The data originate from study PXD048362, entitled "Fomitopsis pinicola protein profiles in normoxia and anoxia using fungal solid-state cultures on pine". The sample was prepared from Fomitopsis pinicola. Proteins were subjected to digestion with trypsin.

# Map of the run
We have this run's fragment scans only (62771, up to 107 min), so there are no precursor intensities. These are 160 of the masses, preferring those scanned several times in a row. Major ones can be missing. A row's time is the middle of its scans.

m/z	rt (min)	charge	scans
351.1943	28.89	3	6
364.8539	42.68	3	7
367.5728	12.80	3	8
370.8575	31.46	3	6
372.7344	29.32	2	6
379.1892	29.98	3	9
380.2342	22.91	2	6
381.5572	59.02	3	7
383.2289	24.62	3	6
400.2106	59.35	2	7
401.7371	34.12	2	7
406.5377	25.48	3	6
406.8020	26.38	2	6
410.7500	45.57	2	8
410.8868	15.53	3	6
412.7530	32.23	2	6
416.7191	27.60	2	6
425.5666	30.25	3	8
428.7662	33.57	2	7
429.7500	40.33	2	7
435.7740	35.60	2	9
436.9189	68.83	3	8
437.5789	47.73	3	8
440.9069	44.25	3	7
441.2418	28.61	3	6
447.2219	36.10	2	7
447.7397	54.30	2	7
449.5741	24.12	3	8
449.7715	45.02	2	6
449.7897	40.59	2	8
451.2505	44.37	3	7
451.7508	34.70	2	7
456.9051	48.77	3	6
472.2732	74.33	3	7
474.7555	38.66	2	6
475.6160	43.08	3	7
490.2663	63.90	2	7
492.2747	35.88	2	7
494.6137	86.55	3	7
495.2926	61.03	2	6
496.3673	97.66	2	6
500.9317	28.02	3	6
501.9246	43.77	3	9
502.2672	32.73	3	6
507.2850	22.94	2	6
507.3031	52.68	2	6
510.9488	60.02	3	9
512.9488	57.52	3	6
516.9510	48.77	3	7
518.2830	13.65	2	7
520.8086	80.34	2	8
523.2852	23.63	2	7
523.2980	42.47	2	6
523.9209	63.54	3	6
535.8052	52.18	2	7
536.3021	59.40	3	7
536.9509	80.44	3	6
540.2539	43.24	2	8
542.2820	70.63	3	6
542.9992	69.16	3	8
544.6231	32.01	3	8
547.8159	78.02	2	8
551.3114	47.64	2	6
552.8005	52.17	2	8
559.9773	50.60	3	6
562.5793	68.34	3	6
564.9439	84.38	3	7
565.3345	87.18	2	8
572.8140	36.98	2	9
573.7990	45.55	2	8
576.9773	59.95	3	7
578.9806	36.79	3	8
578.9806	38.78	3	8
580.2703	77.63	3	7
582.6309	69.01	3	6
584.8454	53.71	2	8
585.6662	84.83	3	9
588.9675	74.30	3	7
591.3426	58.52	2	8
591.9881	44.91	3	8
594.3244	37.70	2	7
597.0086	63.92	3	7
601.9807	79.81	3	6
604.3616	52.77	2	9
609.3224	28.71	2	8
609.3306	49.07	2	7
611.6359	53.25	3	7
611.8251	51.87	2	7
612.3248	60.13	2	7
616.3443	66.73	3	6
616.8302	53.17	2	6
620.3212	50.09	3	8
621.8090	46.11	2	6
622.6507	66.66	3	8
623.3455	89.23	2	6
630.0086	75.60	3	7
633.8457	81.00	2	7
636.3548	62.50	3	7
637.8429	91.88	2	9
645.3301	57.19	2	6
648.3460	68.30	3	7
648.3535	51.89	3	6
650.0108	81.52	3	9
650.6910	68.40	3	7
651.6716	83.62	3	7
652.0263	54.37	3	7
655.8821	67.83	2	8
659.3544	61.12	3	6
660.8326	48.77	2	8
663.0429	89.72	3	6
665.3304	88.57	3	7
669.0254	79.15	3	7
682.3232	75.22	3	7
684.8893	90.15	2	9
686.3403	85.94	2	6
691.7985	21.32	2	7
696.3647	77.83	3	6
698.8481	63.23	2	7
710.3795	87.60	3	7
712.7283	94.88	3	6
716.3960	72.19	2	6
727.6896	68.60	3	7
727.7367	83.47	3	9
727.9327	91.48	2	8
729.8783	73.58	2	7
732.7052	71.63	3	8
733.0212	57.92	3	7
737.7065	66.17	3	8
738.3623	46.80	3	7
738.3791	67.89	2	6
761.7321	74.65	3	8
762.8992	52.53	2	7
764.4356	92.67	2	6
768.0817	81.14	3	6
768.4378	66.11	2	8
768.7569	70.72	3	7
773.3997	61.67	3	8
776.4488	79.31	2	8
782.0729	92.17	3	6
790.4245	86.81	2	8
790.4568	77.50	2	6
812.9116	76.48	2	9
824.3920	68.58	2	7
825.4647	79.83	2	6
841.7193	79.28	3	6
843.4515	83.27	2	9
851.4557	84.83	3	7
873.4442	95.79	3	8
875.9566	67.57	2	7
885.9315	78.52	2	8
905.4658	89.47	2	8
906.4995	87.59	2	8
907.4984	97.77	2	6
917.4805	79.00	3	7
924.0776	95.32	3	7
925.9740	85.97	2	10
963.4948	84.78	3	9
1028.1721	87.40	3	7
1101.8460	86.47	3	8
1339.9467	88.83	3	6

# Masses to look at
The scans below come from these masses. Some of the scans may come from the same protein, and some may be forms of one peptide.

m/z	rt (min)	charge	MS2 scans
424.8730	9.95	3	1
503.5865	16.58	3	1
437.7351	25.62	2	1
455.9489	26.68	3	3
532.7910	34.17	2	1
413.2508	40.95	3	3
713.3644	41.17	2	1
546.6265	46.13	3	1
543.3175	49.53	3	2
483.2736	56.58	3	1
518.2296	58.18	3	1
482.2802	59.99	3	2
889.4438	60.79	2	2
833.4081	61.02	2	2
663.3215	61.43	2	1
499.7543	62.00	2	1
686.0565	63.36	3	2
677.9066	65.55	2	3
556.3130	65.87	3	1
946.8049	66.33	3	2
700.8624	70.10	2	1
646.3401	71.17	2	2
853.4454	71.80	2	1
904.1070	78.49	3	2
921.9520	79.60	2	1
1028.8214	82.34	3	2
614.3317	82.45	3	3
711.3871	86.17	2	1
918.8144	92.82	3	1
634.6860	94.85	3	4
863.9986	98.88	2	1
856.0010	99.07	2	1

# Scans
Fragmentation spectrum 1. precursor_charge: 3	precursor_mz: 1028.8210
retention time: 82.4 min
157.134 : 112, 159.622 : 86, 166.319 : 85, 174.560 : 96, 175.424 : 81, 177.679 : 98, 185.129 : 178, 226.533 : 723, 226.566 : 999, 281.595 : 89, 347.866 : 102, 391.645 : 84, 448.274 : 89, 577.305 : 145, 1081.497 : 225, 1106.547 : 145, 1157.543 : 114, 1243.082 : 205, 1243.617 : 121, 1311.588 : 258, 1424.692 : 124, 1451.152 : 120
Annotated peaks:
157.13,a(2)
185.13,b(2)
577.31,y(5)
1081.50,y(11)
1311.59,y(13)
1424.69,y(14)
Putative peptide: LAGTEEGDTPDRVGYVLTEGGFGADMGLEK
Est. probability: 0.60
Protein: C-1-tetrahydrofolate synthase, cytoplasmic (FOMPIDRAFT_1126251, S8DZW3, Fomitopsis schrenkii), if the peptide is right

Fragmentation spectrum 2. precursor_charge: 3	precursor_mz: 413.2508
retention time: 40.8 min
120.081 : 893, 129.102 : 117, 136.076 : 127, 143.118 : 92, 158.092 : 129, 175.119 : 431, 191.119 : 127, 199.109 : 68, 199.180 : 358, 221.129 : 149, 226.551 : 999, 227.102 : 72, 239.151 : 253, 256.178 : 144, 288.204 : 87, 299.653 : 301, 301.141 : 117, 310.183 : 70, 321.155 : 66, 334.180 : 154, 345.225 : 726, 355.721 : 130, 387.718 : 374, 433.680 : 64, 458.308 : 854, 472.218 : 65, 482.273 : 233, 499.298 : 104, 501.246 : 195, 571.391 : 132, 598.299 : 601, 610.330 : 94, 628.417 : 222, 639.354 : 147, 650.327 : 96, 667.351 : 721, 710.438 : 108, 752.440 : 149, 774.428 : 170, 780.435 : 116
Annotated peaks:
120.08,b(2)-NH3 2+
158.09,y(1)-NH3
175.12,y(1)
199.11,internal PE-CO
227.10,internal PE
239.15,b(2)-NH3
256.18,b(2)
288.20,y(2)
334.18,b(6) 2+
345.23,y(3)
458.31,y(4)
482.27,b(4)
571.39,y(5)
610.33,b(5)
628.42,y(6)
639.35,a(6)
650.33,b(6)-NH3
667.35,b(6)
752.44,a(7)
780.44,b(7)
Putative peptide: VRPEQGLLGLR
Est. probability: 0.99
Protein: 3-isopropylmalate dehydrogenase (FOMPIDRAFT_1025558, S8FBQ9, Fomitopsis schrenkii)

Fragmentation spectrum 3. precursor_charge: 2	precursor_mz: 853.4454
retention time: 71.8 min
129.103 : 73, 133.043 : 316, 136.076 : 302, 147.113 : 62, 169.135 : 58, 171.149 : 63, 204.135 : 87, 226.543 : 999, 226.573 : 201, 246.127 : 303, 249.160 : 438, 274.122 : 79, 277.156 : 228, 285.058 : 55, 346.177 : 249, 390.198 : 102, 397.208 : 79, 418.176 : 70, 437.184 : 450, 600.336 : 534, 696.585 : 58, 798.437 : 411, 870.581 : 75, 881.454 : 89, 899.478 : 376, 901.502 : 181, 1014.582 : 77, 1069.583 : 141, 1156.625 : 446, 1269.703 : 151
Annotated peaks:
129.10,y(1)-H2O
133.04,immonium C(cam)
136.08,immonium Y
147.11,y(1)
204.14,y(2)
246.13,internal IC[+57.0215]-CO
249.16,a(2)
274.12,internal IC[+57.0215]
277.16,b(2)
390.20,y(4)
397.21,internal TPTP
418.18,internal C[+57.0215]ISG
437.18,b(3)
600.34,y(6)
798.44,y(8)
899.48,y(9)
1069.58,y(11)
1156.63,y(12)
1269.70,y(13)
Putative peptide: YIC[+57.0215]ISGITPTPLGEGK
Est. probability: 0.99
Protein: C-1-tetrahydrofolate synthase, cytoplasmic (FOMPIDRAFT_1126251, S8DZW3, Fomitopsis schrenkii)

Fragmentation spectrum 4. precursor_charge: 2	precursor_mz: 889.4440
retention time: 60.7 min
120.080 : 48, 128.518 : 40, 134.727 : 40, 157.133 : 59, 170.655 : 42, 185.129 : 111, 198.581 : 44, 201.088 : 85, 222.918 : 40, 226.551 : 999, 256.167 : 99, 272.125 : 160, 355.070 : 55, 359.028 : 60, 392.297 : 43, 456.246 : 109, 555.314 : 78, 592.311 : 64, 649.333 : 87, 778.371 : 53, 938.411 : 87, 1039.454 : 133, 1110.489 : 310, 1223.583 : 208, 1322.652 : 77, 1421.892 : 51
Annotated peaks:
120.08,immonium F
157.13,a(2)
185.13,b(2)
201.09,internal AE
256.17,b(3)
272.13,internal AEA
456.25,b(5)
555.31,b(6)
592.31,y(5)
649.33,y(6)
778.37,y(7)
938.41,y(8)
1039.45,y(9)
1110.49,y(10)
1223.58,y(11)
1322.65,y(12)
Putative peptide: ALAEAVIATC[+57.0215]EGPSNFK
Est. probability: 0.99
Protein: C-1-tetrahydrofolate synthase, cytoplasmic (FOMPIDRAFT_1126251, S8DZW3, Fomitopsis schrenkii)

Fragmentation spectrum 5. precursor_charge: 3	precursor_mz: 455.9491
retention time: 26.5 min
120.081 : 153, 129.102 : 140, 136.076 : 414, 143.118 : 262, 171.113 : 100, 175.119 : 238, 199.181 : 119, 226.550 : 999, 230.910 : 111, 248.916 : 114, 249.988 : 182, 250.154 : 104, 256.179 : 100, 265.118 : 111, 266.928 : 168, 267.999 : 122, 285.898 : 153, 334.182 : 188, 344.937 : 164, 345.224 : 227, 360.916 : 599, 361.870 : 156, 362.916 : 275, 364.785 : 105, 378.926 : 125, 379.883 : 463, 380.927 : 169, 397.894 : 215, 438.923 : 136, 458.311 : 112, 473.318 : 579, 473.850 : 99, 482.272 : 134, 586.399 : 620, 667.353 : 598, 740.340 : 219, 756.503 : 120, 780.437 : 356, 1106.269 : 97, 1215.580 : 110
Relative to scan 2, the neutral mass is about 128.09 Da heavier. Recurring here: scan 2's b(2), b(4), b(6), b(6) 2+ and b(7). Moved by the same mass: that scan's y(3) to 473.32 (y(4) here), y(4) to 586.40 (y(5) here), y(6) to 756.50 (y(7) here).
Annotated peaks:
129.10,y(1)-H2O
256.18,b(2)
334.18,b(6) 2+
473.32,y(4)
482.27,b(4)
586.40,y(5)
667.35,b(6)
756.50,y(7)
780.44,b(7)
Putative peptide: VRPEQGLLGLRK
Est. probability: 0.99
Protein: 3-isopropylmalate dehydrogenase (FOMPIDRAFT_1025558, S8FBQ9, Fomitopsis schrenkii)

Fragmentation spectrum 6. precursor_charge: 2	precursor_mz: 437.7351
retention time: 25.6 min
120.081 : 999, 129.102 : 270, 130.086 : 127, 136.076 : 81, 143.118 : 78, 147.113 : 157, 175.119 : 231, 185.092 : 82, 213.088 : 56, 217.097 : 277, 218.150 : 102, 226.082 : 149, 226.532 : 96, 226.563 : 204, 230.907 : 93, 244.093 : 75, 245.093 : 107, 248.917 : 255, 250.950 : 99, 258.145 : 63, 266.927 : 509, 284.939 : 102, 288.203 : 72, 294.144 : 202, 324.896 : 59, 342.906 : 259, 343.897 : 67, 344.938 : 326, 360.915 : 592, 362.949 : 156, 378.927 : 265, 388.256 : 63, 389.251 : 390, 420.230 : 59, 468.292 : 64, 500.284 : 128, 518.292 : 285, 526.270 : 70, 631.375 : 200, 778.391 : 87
Annotated peaks:
175.12,y(1)
226.08,b(2)-H2O
244.09,b(2)
288.20,y(2)
389.25,y(3)
500.28,y(4)-H2O
518.29,y(4)
631.38,y(5)
Putative peptide: ENLETLR
Est. probability: 0.99
Protein: C-1-tetrahydrofolate synthase, cytoplasmic (FOMPIDRAFT_1126251, S8DZW3, Fomitopsis schrenkii)

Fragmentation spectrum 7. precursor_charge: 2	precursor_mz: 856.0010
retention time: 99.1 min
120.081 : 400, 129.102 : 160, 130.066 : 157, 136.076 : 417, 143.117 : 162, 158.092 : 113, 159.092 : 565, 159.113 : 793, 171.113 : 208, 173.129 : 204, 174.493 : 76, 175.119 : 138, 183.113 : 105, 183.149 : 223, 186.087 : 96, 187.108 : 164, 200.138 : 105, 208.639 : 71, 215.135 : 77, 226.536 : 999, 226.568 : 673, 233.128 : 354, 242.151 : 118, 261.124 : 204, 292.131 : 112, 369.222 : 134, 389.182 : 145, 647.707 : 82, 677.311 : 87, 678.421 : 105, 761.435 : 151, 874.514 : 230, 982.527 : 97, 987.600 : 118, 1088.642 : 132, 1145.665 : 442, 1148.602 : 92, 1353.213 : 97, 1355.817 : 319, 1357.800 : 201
Annotated peaks:
143.12,a(2)
158.09,y(1)-NH3
171.11,b(2)
175.12,y(1)
242.15,b(3)
678.42,y(13) 2+
761.44,y(7)
874.51,y(8)
987.60,y(9)
1088.64,y(10)
1145.67,y(11)
1355.82,y(13)
Putative peptide: GIANPIGTILSAAMLLR
Est. probability: 0.99
Protein: 3-isopropylmalate dehydrogenase (FOMPIDRAFT_1025558, S8FBQ9, Fomitopsis schrenkii)

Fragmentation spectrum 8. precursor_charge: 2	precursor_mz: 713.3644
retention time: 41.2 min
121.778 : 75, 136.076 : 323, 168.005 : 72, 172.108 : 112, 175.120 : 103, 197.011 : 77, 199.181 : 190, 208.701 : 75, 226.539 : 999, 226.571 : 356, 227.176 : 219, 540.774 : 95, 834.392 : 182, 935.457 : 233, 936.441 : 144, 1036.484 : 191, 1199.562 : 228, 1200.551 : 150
Annotated peaks:
136.08,immonium Y
175.12,y(1)
199.18,a(2)
227.18,b(2)
834.39,y(8)
935.46,y(9)
1036.48,y(10)
1199.56,y(11)
Putative peptide: LLYTTGDTESAVR
Est. probability: 0.90
Protein: TPPC8 C-terminal Ig-like domain-containing protein (FOMPIDRAFT_139737, S8FRP2, Fomitopsis schrenkii)

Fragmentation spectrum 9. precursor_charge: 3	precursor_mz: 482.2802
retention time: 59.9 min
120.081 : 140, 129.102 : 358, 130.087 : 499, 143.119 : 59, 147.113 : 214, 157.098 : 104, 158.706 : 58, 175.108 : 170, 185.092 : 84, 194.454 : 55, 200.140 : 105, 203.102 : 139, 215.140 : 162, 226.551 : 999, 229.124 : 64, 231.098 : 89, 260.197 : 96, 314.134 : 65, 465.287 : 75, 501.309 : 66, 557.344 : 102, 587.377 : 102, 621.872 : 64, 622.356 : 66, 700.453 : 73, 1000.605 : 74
Annotated peaks:
129.10,y(1)-H2O
130.09,y(1)-NH3
147.11,y(1)
175.11,a(2)
185.09,b(2)-H2O
203.10,b(2)
231.10,internal TE
260.20,y(2)
314.13,b(3)-H2O
557.34,y(10) 2+
587.38,y(5)
621.87,y(11) 2+
1000.61,y(9)
Putative peptide: TTEIGDKIVEVLK
Est. probability: 0.99
Protein: 3-isopropylmalate dehydrogenase (FOMPIDRAFT_1025558, S8FBQ9, Fomitopsis schrenkii)

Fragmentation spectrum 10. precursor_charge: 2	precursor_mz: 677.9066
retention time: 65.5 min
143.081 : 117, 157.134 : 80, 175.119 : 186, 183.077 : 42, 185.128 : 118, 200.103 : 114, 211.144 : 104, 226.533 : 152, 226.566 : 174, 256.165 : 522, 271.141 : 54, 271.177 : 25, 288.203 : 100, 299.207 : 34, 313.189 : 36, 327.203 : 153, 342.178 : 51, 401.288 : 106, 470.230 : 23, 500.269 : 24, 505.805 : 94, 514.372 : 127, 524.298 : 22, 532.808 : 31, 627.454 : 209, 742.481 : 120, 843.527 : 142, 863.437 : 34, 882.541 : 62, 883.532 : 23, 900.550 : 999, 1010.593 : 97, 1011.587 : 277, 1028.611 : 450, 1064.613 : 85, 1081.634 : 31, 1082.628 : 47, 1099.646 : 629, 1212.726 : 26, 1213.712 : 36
Annotated peaks:
143.08,b(2)
157.13,internal AI-CO
175.12,y(1)
185.13,internal AI
200.10,internal AQ
256.17,b(3)
271.18,y(2)-NH3
288.20,y(2)
299.21,a(4)
313.19,internal IAQ
327.20,b(4)
401.29,y(3)
505.81,y(9)-H2O 2+
514.37,y(4)
627.45,y(5)
742.48,y(6)
843.53,y(7)
882.54,y(8)-H2O
883.53,y(8)-NH3
900.55,y(8)
1010.59,y(9)-H2O
1011.59,y(9)-NH3
1028.61,y(9)
1081.63,y(10)-H2O
1082.63,y(10)-NH3
1099.65,y(10)
1212.73,y(11)
Putative peptide: AAIAQGTDIIIIR
Est. probability: 0.99
Protein: 3-isopropylmalate dehydrogenase (FOMPIDRAFT_1025558, S8FBQ9, Fomitopsis schrenkii)

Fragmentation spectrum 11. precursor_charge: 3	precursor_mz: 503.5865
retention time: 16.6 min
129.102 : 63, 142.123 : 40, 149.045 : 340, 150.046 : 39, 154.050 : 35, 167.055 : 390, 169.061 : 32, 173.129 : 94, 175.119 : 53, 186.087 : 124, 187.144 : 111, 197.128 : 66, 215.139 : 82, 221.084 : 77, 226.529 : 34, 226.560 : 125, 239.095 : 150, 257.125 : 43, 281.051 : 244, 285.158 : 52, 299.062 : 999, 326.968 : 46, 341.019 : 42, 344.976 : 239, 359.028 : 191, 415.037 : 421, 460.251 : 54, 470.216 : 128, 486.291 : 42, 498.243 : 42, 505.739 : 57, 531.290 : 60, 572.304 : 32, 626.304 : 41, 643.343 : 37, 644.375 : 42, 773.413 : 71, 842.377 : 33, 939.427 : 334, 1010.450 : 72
Annotated peaks:
175.12,y(1)
187.14,a(2)
197.13,b(2)-H2O
215.14,b(2)
470.22,y(8) 2+
498.24,y(4)
505.74,y(9) 2+
626.30,y(5)
842.38,y(7)
939.43,y(8)
1010.45,y(9)
Putative peptide: ITVGQAPSEQGHER
Est. probability: 0.99
Protein: C-1-tetrahydrofolate synthase, cytoplasmic (FOMPIDRAFT_1126251, S8DZW3, Fomitopsis schrenkii)

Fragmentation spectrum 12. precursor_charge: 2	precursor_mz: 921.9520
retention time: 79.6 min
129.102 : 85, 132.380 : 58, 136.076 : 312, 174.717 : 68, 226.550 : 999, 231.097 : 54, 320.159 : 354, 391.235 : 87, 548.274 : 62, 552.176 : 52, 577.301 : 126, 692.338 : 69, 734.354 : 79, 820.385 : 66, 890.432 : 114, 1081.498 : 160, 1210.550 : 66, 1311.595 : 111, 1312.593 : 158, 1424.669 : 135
Annotated peaks:
129.10,a(2)
136.08,immonium Y
231.10,internal TE
320.16,b(3)
577.30,y(5)
692.34,y(6)
820.39,y(8)
1081.50,y(11)
1210.55,y(12)
1311.60,y(13)
1312.59,y(13) 13C
1424.67,y(14)
Putative peptide: VGYVLTEGGFGADMGLEK
Est. probability: 0.90
Protein: C-1-tetrahydrofolate synthase, cytoplasmic (FOMPIDRAFT_1126251, S8DZW3, Fomitopsis schrenkii)

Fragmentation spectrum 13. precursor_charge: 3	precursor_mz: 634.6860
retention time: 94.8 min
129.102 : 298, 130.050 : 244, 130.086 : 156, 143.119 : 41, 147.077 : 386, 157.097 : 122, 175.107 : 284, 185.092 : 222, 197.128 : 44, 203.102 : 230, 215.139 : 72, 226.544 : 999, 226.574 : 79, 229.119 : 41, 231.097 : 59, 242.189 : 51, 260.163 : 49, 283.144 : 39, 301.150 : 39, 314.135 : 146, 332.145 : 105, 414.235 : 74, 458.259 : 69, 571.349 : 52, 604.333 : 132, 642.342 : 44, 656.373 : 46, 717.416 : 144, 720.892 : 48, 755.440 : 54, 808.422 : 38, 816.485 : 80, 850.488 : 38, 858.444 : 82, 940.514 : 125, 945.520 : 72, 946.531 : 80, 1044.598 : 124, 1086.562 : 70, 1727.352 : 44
Compared with scan 9, the neutral mass is about 457.22 Da heavier. Recurring here: that scan's b(2). Shifted by that mass, divided by the ion's charge: scan 9's y(1) to 604.33 (y(5) here), y(2) to 717.42 (y(6) here), y(5) to 1044.60 (y(9) here), y(11) 2+ to 850.49 (y(15) 2+ here).
Annotated peaks:
130.05,y(1)-NH3
147.08,y(1)
175.11,a(2)
185.09,b(2)-H2O
203.10,b(2)
229.12,internal VE
231.10,internal TE
242.19,internal KI
260.16,y(2)
301.15,internal GDK
314.14,b(3)-H2O
332.15,b(3)
414.24,internal IGDK
458.26,internal LKES
604.33,y(5)
717.42,y(6)
720.89,y(13)-NH3 2+
816.49,y(7)
850.49,y(15) 2+
858.44,b(8)
940.51,b(9)-NH3
945.52,y(8)
946.53,y(8) 13C
1044.60,y(9)
1086.56,b(10)
Putative peptide: TTEIGDKIVEVLKESLQ
Est. probability: 0.99
Protein: 3-isopropylmalate dehydrogenase (FOMPIDRAFT_1025558, S8FBQ9, Fomitopsis schrenkii)

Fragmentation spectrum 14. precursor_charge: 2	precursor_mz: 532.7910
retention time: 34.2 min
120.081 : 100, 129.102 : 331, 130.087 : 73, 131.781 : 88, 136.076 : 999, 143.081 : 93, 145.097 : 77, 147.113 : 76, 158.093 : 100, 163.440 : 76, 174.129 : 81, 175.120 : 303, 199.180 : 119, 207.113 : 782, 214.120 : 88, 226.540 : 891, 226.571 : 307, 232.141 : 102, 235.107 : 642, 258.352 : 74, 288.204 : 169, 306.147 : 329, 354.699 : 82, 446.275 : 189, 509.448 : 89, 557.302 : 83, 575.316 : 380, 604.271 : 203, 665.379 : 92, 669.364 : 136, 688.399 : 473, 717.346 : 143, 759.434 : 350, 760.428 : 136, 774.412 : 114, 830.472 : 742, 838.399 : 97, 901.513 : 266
Annotated peaks:
136.08,immonium Y
143.08,internal AA
158.09,y(1)-NH3
175.12,y(1)
207.11,a(2)
214.12,internal AAA
235.11,b(2)
306.15,b(3)
446.28,y(4)
557.30,y(5)-H2O
575.32,y(5)
688.40,y(6)
759.43,y(7)
830.47,y(8)
901.51,y(9)
Putative peptide: YAAAIETAVR
Est. probability: 0.99
Protein: 3-isopropylmalate dehydrogenase (FOMPIDRAFT_1025558, S8FBQ9, Fomitopsis schrenkii)

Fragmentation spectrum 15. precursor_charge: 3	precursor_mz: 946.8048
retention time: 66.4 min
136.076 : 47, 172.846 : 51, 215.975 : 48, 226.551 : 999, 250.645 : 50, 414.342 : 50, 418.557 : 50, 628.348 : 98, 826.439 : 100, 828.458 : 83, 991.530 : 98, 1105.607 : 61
Annotated peaks:
136.08,immonium Y
628.35,y(5)
826.44,b(8)
828.46,y(7)
991.53,y(8)
Putative peptide: KELGQAAQPDVAYDTM[+15.9949]IYSIPEVQR
Est. probability: 0.60
Protein: 3-isopropylmalate dehydrogenase (FOMPIDRAFT_1025558, S8FBQ9, Fomitopsis schrenkii), if the peptide is right

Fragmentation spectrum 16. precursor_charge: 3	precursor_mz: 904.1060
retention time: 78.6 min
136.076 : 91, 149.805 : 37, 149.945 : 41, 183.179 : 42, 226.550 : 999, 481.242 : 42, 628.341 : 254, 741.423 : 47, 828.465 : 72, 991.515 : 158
Annotated peaks:
136.08,immonium Y
481.24,b(5)-H2O
628.34,y(5)
741.42,y(6)
828.47,y(7)
991.52,y(8)
Putative peptide: ELGQAAQPDVAYDTM[+15.9949]IYSIPEVQR
Est. probability: 0.60
Protein: 3-isopropylmalate dehydrogenase (FOMPIDRAFT_1025558, S8FBQ9, Fomitopsis schrenkii), if the peptide is right

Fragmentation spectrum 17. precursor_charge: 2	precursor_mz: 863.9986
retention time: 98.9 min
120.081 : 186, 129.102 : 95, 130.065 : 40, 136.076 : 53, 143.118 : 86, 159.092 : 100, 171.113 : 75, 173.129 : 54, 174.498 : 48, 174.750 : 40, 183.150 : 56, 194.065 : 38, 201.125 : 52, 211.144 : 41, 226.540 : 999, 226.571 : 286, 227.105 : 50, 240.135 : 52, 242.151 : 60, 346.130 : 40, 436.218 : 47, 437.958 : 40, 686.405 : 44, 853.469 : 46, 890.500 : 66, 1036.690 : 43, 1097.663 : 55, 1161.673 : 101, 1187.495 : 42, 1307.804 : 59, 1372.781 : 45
Against scan 7, this peptide measures about 16.00 Da heavier. Shared peaks include that scan's b(2) and b(3). Moved by the same mass, divided by the ion's charge: scan 7's y(11) to 1161.67, y(13) 2+ to 686.41.
Annotated peaks:
143.12,a(2)
171.11,b(2)
242.15,b(3)
436.22,b(5)-NH3
686.41,y(13) 2+
1161.67,y(11)
1307.80,y(13)-CH4SO
Putative peptide: GIANPIGTILSAAM[+15.9949]LLR
Est. probability: 0.90
Protein: 3-isopropylmalate dehydrogenase (FOMPIDRAFT_1025558, S8FBQ9, Fomitopsis schrenkii)

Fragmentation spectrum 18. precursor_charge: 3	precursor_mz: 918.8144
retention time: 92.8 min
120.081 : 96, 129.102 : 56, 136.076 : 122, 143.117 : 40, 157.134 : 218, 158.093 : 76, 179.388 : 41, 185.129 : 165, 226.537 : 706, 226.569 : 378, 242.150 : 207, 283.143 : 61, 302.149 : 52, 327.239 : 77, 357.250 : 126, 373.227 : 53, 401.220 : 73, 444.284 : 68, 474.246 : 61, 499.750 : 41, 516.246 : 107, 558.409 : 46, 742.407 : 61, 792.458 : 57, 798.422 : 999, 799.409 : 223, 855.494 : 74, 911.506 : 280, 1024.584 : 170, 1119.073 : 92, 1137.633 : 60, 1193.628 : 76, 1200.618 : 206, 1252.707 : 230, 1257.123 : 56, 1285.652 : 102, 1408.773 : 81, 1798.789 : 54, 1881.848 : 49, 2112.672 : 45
Annotated peaks:
120.08,immonium F
129.10,y(1)-H2O
136.08,immonium Y
157.13,a(2)
185.13,b(2)
242.15,b(3)
357.25,y(3)
444.28,y(4)
1119.07,y(20) 2+
1193.63,y(11)
1200.62,y(21) 2+
1257.12,y(22) 2+
1285.65,y(23) 2+
Putative peptide: ALGLYANIRPC[+57.0215]NFASDSLLAYSPLK
Est. probability: 0.90
Protein: 3-isopropylmalate dehydrogenase (FOMPIDRAFT_1025558, S8FBQ9, Fomitopsis schrenkii)

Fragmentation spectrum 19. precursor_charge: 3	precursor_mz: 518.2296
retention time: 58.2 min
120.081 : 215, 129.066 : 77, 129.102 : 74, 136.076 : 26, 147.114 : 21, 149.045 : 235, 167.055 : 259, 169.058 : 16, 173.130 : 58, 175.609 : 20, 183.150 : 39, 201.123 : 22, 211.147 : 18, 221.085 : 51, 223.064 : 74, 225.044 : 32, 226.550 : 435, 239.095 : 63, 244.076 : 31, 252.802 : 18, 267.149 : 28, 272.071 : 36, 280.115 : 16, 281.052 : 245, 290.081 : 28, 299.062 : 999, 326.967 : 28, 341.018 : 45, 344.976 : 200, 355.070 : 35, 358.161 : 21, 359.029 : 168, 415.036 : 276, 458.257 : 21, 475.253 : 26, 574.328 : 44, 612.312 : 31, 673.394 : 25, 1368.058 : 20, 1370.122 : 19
Annotated peaks:
120.08,immonium F
129.10,y(1)-H2O
147.11,y(1)
272.07,b(2)-H2O
290.08,b(2)
475.25,y(4)
612.31,y(5)
Putative peptide: EC[+57.0215]FFEDLHVNDK
Est. probability: 0.90
Protein: GOLD domain-containing protein (FOMPIDRAFT_1153922, S8EV47, Fomitopsis schrenkii)

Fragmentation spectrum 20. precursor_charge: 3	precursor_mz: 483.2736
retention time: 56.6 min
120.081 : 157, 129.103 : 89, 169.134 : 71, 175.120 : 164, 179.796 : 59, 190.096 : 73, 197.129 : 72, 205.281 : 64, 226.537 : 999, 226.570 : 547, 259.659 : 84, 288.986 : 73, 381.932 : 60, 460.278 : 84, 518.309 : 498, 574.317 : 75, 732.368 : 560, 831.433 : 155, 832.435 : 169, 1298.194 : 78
Annotated peaks:
120.08,immonium F
175.12,y(1)
259.66,y(4) 2+
518.31,y(4)
732.37,b(6)
831.43,b(7)
Putative peptide: VTRPYDVVPVFR
Est. probability: 0.90
Protein: TPPC8 C-terminal Ig-like domain-containing protein (FOMPIDRAFT_139737, S8FRP2, Fomitopsis schrenkii)

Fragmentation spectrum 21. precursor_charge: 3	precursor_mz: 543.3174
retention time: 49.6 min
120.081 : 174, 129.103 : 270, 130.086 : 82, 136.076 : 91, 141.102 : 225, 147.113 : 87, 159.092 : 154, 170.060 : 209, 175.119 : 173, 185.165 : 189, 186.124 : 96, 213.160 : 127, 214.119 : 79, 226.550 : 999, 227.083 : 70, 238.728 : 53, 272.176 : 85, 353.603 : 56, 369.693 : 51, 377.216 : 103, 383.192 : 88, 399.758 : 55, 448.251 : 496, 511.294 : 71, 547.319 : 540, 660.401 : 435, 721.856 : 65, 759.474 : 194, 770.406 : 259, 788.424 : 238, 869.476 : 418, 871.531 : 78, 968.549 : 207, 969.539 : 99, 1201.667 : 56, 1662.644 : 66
Annotated peaks:
175.12,y(1)
185.17,internal VI-CO
213.16,internal VI
377.22,y(3)
383.19,internal PDAV
448.25,y(4)
547.32,y(5)
660.40,y(6)
759.47,y(7)
770.41,b(8)
869.48,b(9)
968.55,b(10)
Putative peptide: TSGLKPDAVVIVATTR
Est. probability: 0.90
Protein: C-1-tetrahydrofolate synthase, cytoplasmic (FOMPIDRAFT_1126251, S8DZW3, Fomitopsis schrenkii)

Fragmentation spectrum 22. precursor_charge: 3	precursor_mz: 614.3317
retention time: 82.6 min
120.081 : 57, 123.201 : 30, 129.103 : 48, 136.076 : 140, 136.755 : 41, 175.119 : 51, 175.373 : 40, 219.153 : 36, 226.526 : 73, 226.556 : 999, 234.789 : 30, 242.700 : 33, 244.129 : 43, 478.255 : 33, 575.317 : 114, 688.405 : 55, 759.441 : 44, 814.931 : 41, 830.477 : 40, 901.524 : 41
Against scan 14, this peptide measures about 776.41 Da heavier. The peaks in common include scan 14's y(1), y(5), y(6), y(7), y(8) and y(9).
Annotated peaks:
136.08,immonium Y
175.12,y(1)
575.32,y(5)
688.41,y(6)
759.44,y(7)
830.48,y(8)
901.52,y(9)
Putative peptide: YSLGLDKYAAAIETAVR
Est. probability: 0.90
Protein: 3-isopropylmalate dehydrogenase (FOMPIDRAFT_1025558, S8FBQ9, Fomitopsis schrenkii)

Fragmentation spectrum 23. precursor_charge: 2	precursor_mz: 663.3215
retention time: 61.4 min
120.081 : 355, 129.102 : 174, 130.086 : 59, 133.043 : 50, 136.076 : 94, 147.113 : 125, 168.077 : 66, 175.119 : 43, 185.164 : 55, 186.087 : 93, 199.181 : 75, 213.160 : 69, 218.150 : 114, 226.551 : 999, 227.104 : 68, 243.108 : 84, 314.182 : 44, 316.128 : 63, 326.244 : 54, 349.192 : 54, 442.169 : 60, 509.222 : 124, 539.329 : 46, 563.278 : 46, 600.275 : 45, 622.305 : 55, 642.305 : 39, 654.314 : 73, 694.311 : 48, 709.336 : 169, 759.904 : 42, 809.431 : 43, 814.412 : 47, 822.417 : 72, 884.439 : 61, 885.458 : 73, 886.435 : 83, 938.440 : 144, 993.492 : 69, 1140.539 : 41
Annotated peaks:
120.08,immonium F
129.10,y(1)-H2O
130.09,y(1)-NH3
133.04,immonium C(cam)
147.11,y(1)
168.08,b(2)-H2O
186.09,b(2)
218.15,y(2)
316.13,b(3)-NH3
349.19,y(3)
509.22,y(4)
600.28,b(6)-NH3
622.31,y(5)
654.31,p-H2O 2+
709.34,y(6)
822.42,y(7)
993.49,y(9)
Putative peptide: QGFGNLSIC[+57.0215]MAK
Est. probability: 0.99
Protein: C-1-tetrahydrofolate synthase, cytoplasmic (FOMPIDRAFT_1126251, S8DZW3, Fomitopsis schrenkii)

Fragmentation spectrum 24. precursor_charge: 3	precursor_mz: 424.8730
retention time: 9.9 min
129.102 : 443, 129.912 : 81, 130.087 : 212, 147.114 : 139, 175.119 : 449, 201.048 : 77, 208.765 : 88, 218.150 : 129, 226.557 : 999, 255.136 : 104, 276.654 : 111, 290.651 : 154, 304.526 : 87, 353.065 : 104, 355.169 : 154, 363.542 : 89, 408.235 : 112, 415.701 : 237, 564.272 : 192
Annotated peaks:
175.12,y(1)
255.14,b(4) 2+
290.65,b(5) 2+
355.17,b(6) 2+
564.27,y(5)
Putative peptide: HRNTAESTNSR
Est. probability: 0.90
Protein: GOLD domain-containing protein (FOMPIDRAFT_1153922, S8EV47, Fomitopsis schrenkii)

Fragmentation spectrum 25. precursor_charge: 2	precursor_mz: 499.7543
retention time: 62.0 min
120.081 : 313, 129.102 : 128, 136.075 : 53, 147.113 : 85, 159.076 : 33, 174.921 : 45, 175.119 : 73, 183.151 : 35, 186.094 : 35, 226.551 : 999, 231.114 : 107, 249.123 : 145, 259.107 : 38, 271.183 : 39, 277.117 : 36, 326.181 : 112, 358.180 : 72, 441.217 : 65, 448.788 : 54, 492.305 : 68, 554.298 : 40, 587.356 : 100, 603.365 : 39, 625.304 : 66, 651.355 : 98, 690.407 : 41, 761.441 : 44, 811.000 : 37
Annotated peaks:
120.08,immonium F
129.10,y(1)-H2O
147.11,y(1)
249.12,a(2)
259.11,b(2)-H2O
277.12,b(2)
326.18,y(5) 2+
358.18,internal PLM[+15.9949]
441.22,y(3)
554.30,y(4)
587.36,y(5)-CH4SO
651.36,y(5)
Putative peptide: EFAPLM[+15.9949]FK
Est. probability: 0.99
Protein: C-1-tetrahydrofolate synthase, cytoplasmic (FOMPIDRAFT_1126251, S8DZW3, Fomitopsis schrenkii)

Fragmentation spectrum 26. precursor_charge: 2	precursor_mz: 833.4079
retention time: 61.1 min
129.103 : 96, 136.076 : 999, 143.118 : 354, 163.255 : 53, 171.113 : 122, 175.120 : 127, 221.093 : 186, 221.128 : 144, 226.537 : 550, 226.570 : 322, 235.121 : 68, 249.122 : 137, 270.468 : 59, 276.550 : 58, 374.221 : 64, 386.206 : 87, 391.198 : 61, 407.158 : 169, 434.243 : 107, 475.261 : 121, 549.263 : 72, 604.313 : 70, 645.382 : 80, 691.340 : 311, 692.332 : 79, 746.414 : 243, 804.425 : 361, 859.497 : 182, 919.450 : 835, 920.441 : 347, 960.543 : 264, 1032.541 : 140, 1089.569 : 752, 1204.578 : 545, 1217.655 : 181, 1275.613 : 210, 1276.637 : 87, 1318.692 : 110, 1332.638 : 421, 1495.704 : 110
Annotated peaks:
136.08,immonium Y
143.12,a(2)
171.11,b(2)
175.12,y(1)
221.09,internal YG
374.22,y(3)
391.20,b(4)
407.16,internal YGAD
475.26,y(4)
604.31,y(5)
691.34,y(6)
804.43,y(7)
919.45,y(8)
1032.54,y(9)
1089.57,y(10)
1204.58,y(11)
1275.61,y(12)
1332.64,y(13)
1495.70,y(14)
Putative peptide: GIYGADGIDLSETAQR
Est. probability: 0.99
Protein: C-1-tetrahydrofolate synthase, cytoplasmic (FOMPIDRAFT_1126251, S8DZW3, Fomitopsis schrenkii)

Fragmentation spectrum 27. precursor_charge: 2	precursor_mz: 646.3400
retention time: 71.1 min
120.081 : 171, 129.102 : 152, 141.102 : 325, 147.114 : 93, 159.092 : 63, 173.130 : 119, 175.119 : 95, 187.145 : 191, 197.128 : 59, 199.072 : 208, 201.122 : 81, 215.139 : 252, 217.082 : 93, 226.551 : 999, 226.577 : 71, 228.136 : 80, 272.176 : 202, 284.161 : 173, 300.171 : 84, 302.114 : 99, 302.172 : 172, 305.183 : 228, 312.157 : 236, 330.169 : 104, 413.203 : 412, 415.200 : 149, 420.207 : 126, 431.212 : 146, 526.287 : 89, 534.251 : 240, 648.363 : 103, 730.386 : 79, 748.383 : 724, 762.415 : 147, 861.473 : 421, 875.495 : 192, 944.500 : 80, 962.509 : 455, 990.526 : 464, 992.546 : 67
Annotated peaks: none
Putative peptide: no peptide assigned

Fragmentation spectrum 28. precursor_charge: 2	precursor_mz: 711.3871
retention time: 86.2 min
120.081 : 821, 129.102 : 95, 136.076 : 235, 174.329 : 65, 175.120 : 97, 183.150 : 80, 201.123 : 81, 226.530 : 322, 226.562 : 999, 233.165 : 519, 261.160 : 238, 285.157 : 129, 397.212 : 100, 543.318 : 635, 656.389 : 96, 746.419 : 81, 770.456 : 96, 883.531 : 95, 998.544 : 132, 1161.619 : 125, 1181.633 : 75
Annotated peaks:
120.08,immonium F
129.10,y(1)-H2O
136.08,immonium Y
233.17,a(2)
261.16,b(2)
397.21,internal PIAD
543.32,y(5)
656.39,y(6)
883.53,y(8)
998.54,y(9)
1161.62,y(10)
Putative peptide: FIYDLNIPIADK
Est. probability: 0.45
Alternatives: FLYDLNIPIADK [0.45]
I/L variants: identical fragment masses.
Protein: C-1-tetrahydrofolate synthase, cytoplasmic (FOMPIDRAFT_1126251, S8DZW3, Fomitopsis schrenkii)

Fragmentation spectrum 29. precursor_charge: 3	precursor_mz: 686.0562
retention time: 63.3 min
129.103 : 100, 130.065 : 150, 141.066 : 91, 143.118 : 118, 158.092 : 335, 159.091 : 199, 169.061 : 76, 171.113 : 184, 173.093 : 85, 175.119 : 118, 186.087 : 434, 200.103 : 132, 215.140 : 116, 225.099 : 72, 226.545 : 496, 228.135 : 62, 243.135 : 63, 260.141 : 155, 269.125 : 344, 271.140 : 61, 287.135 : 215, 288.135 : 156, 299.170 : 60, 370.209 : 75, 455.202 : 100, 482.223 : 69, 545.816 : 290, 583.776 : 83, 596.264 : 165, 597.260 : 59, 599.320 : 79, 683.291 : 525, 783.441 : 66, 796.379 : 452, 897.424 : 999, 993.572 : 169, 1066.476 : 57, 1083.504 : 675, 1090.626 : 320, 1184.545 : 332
Annotated peaks:
129.10,y(1)-H2O
143.12,a(2)
171.11,b(2)
370.21,b(4)
545.82,y(10) 2+
599.32,y(5)
783.44,y(7)
993.57,y(9)
1090.63,y(10)
Putative peptide: VAAQIALNANPPLAIHSIDK
Est. probability: 0.90
Protein: 3-isopropylmalate dehydrogenase (FOMPIDRAFT_1025558, S8FBQ9, Fomitopsis schrenkii)
Probable second peptide in the scan: NATWTLSNFC[+57.0215]R, 2+, precursor 685.32. Ions: y(1) 175.12, b(2) 186.09, b(3) 287.14, y(4) 596.26, y(5) 683.29, y(6) 796.38, y(7) 897.42, y(8) 1083.50, y(9) 1184.55

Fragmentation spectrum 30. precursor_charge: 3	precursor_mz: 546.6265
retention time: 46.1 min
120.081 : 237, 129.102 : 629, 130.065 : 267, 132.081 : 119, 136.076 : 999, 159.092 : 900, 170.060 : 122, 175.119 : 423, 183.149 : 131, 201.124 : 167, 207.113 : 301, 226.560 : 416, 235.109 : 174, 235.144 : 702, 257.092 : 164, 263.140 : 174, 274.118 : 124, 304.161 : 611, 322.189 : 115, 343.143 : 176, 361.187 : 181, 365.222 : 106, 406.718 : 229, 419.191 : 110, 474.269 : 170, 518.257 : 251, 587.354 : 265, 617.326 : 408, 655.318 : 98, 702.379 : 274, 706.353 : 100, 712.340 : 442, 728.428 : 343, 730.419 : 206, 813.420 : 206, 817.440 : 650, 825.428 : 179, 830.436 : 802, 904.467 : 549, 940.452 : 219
Annotated peaks:
120.08,immonium F
175.12,y(1)
322.19,y(2)
655.32,y(5)
712.34,y(6)
825.43,y(7)
940.45,y(8)
Putative peptide: KVLDNKDIGGFEFR
Est. probability: 0.90
Protein: 3-isopropylmalate dehydrogenase (FOMPIDRAFT_1025558, S8FBQ9, Fomitopsis schrenkii)
Probable second peptide in the scan: WSSIVVDER, 2+, precursor 545.78. Ions: b(2) 274.12, y(2) 304.16, y(3) 419.19, y(4) 518.26, y(5) 617.33, y(7) 817.44, y(8) 904.47

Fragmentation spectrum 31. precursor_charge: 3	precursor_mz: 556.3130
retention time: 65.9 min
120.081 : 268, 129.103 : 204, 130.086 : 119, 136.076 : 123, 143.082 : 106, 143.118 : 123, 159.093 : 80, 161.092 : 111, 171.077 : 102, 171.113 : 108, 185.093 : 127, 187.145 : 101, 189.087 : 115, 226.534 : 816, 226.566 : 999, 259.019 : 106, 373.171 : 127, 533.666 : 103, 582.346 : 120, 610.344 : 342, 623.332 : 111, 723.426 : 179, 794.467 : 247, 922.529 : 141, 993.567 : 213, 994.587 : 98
Annotated peaks:
161.09,a(2)
171.08,b(2)-H2O
189.09,b(2)
373.17,b(4)-H2O
582.35,y(12) 2+
610.34,y(6)
723.43,y(7)
794.47,y(8)
922.53,y(9)
993.57,y(10)
Putative peptide: STTTIGLAQALGAHLGR
Est. probability: 0.90
Protein: C-1-tetrahydrofolate synthase, cytoplasmic (FOMPIDRAFT_1126251, S8DZW3, Fomitopsis schrenkii)

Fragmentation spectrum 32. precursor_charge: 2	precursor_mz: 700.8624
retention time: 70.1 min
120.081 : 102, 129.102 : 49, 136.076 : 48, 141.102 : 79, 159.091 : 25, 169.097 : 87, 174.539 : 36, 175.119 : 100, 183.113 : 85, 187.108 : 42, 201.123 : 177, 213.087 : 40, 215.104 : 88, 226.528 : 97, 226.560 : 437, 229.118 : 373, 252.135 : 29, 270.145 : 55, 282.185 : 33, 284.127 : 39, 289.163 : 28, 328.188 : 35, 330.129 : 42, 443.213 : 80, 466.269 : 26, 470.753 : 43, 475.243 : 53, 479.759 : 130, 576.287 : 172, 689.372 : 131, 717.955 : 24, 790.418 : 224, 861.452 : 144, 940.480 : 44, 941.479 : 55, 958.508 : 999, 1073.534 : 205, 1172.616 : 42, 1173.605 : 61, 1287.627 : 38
Annotated peaks:
141.10,internal PA-CO
159.09,immonium W
169.10,internal PA
175.12,y(1)
187.11,internal DV-CO
201.12,a(2)
213.09,internal DP
215.10,internal DV
229.12,b(2)
252.14,internal PAT-H2O
270.15,internal PAT
289.16,y(2)
328.19,b(3)
330.13,internal DVD
443.21,b(4)
470.75,y(8)-H2O 2+
475.24,y(3)
479.76,y(8) 2+
576.29,y(4)
689.37,y(5)
790.42,y(6)
861.45,y(7)
941.48,y(8)-NH3
958.51,y(8)
1073.53,y(9)
1172.62,y(10)
1287.63,y(11)
Putative peptide: LDVDPATITWNR
Est. probability: 0.99
Protein: C-1-tetrahydrofolate synthase, cytoplasmic (FOMPIDRAFT_1126251, S8DZW3, Fomitopsis schrenkii)

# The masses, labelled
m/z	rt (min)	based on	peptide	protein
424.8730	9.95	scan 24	HRNTAESTNSR	GOLD domain-containing protein (S8EV47)
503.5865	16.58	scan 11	ITVGQAPSEQGHER	C-1-tetrahydrofolate synthase, cytoplasmic (S8DZW3)
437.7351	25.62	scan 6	ENLETLR	C-1-tetrahydrofolate synthase, cytoplasmic (S8DZW3)
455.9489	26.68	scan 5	VRPEQGLLGLRK	3-isopropylmalate dehydrogenase (S8FBQ9)
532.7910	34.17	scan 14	YAAAIETAVR	3-isopropylmalate dehydrogenase (S8FBQ9)
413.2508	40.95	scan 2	VRPEQGLLGLR	3-isopropylmalate dehydrogenase (S8FBQ9)
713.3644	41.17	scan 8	LLYTTGDTESAVR	TPPC8 C-terminal Ig-like domain-containing protein (S8FRP2)
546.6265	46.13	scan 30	KVLDNKDIGGFEFR	3-isopropylmalate dehydrogenase (S8FBQ9)
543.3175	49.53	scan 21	TSGLKPDAVVIVATTR	C-1-tetrahydrofolate synthase, cytoplasmic (S8DZW3)
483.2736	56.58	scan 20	VTRPYDVVPVFR	TPPC8 C-terminal Ig-like domain-containing protein (S8FRP2)
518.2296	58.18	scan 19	EC[+57.0215]FFEDLHVNDK	GOLD domain-containing protein (S8EV47)
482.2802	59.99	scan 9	TTEIGDKIVEVLK	3-isopropylmalate dehydrogenase (S8FBQ9)
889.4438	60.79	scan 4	ALAEAVIATC[+57.0215]EGPSNFK	C-1-tetrahydrofolate synthase, cytoplasmic (S8DZW3)
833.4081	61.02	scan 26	GIYGADGIDLSETAQR	C-1-tetrahydrofolate synthase, cytoplasmic (S8DZW3)
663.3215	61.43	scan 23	QGFGNLSIC[+57.0215]MAK	C-1-tetrahydrofolate synthase, cytoplasmic (S8DZW3)
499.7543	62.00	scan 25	EFAPLM[+15.9949]FK	C-1-tetrahydrofolate synthase, cytoplasmic (S8DZW3)
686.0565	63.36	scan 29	VAAQIALNANPPLAIHSIDK	3-isopropylmalate dehydrogenase (S8FBQ9)
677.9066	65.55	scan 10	AAIAQGTDIIIIR	3-isopropylmalate dehydrogenase (S8FBQ9)
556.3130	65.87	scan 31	STTTIGLAQALGAHLGR	C-1-tetrahydrofolate synthase, cytoplasmic (S8DZW3)
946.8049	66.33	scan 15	KELGQAAQPDVAYDTM[+15.9949]IYSIPEVQR (uncertain)	3-isopropylmalate dehydrogenase (S8FBQ9), if the peptide is right
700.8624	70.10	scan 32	LDVDPATITWNR	C-1-tetrahydrofolate synthase, cytoplasmic (S8DZW3)
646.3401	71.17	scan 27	no label	-
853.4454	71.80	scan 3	YIC[+57.0215]ISGITPTPLGEGK	C-1-tetrahydrofolate synthase, cytoplasmic (S8DZW3)
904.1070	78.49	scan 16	ELGQAAQPDVAYDTM[+15.9949]IYSIPEVQR (uncertain)	3-isopropylmalate dehydrogenase (S8FBQ9), if the peptide is right
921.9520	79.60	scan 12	VGYVLTEGGFGADMGLEK	C-1-tetrahydrofolate synthase, cytoplasmic (S8DZW3)
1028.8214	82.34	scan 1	LAGTEEGDTPDRVGYVLTEGGFGADMGLEK (uncertain)	C-1-tetrahydrofolate synthase, cytoplasmic (S8DZW3), if the peptide is right
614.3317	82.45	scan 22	YSLGLDKYAAAIETAVR	3-isopropylmalate dehydrogenase (S8FBQ9)
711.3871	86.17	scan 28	FIYDLNIPIADK (I or L uncertain)	C-1-tetrahydrofolate synthase, cytoplasmic (S8DZW3)
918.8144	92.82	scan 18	ALGLYANIRPC[+57.0215]NFASDSLLAYSPLK	3-isopropylmalate dehydrogenase (S8FBQ9)
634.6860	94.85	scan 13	TTEIGDKIVEVLKESLQ	3-isopropylmalate dehydrogenase (S8FBQ9)
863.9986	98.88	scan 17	GIANPIGTILSAAM[+15.9949]LLR	3-isopropylmalate dehydrogenase (S8FBQ9)
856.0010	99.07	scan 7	GIANPIGTILSAAMLLR	3-isopropylmalate dehydrogenase (S8FBQ9)

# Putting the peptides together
- Scans 2, 5, 7, 9, 10, 13, 14, 17, 18, 22, 29 and 30: 11 peptides of 3-isopropylmalate dehydrogenase (FOMPIDRAFT_1025558, S8FBQ9, Fomitopsis schrenkii). These scans cover residues 89-138, 178-197, 311-358 and 368-384 of its 384 residues. Scans 15 and 16 may belong here too.
- Scans 3, 4, 6, 11, 12, 21, 23, 25, 26, 28, 31 and 32: 12 peptides of C-1-tetrahydrofolate synthase, cytoplasmic (FOMPIDRAFT_1126251, S8DZW3, Fomitopsis schrenkii). These scans cover residues 374-406, 491-498, 524-535, 547-560, 673-690, 698-713, 737-743, 808-836, 843-858 and 866-877 of its 946 residues. Scan 1 may belong here too.
- Scans 8 and 20: 2 peptides of TPPC8 C-terminal Ig-like domain-containing protein (FOMPIDRAFT_139737, S8FRP2, Fomitopsis schrenkii). These scans cover residues 565-577 and 955-966 of its 1340 residues.
- Scans 19 and 24: 2 peptides of GOLD domain-containing protein (FOMPIDRAFT_1153922, S8EV47, Fomitopsis schrenkii). These scans cover residues 10-21 and 132-142 of its 175 residues.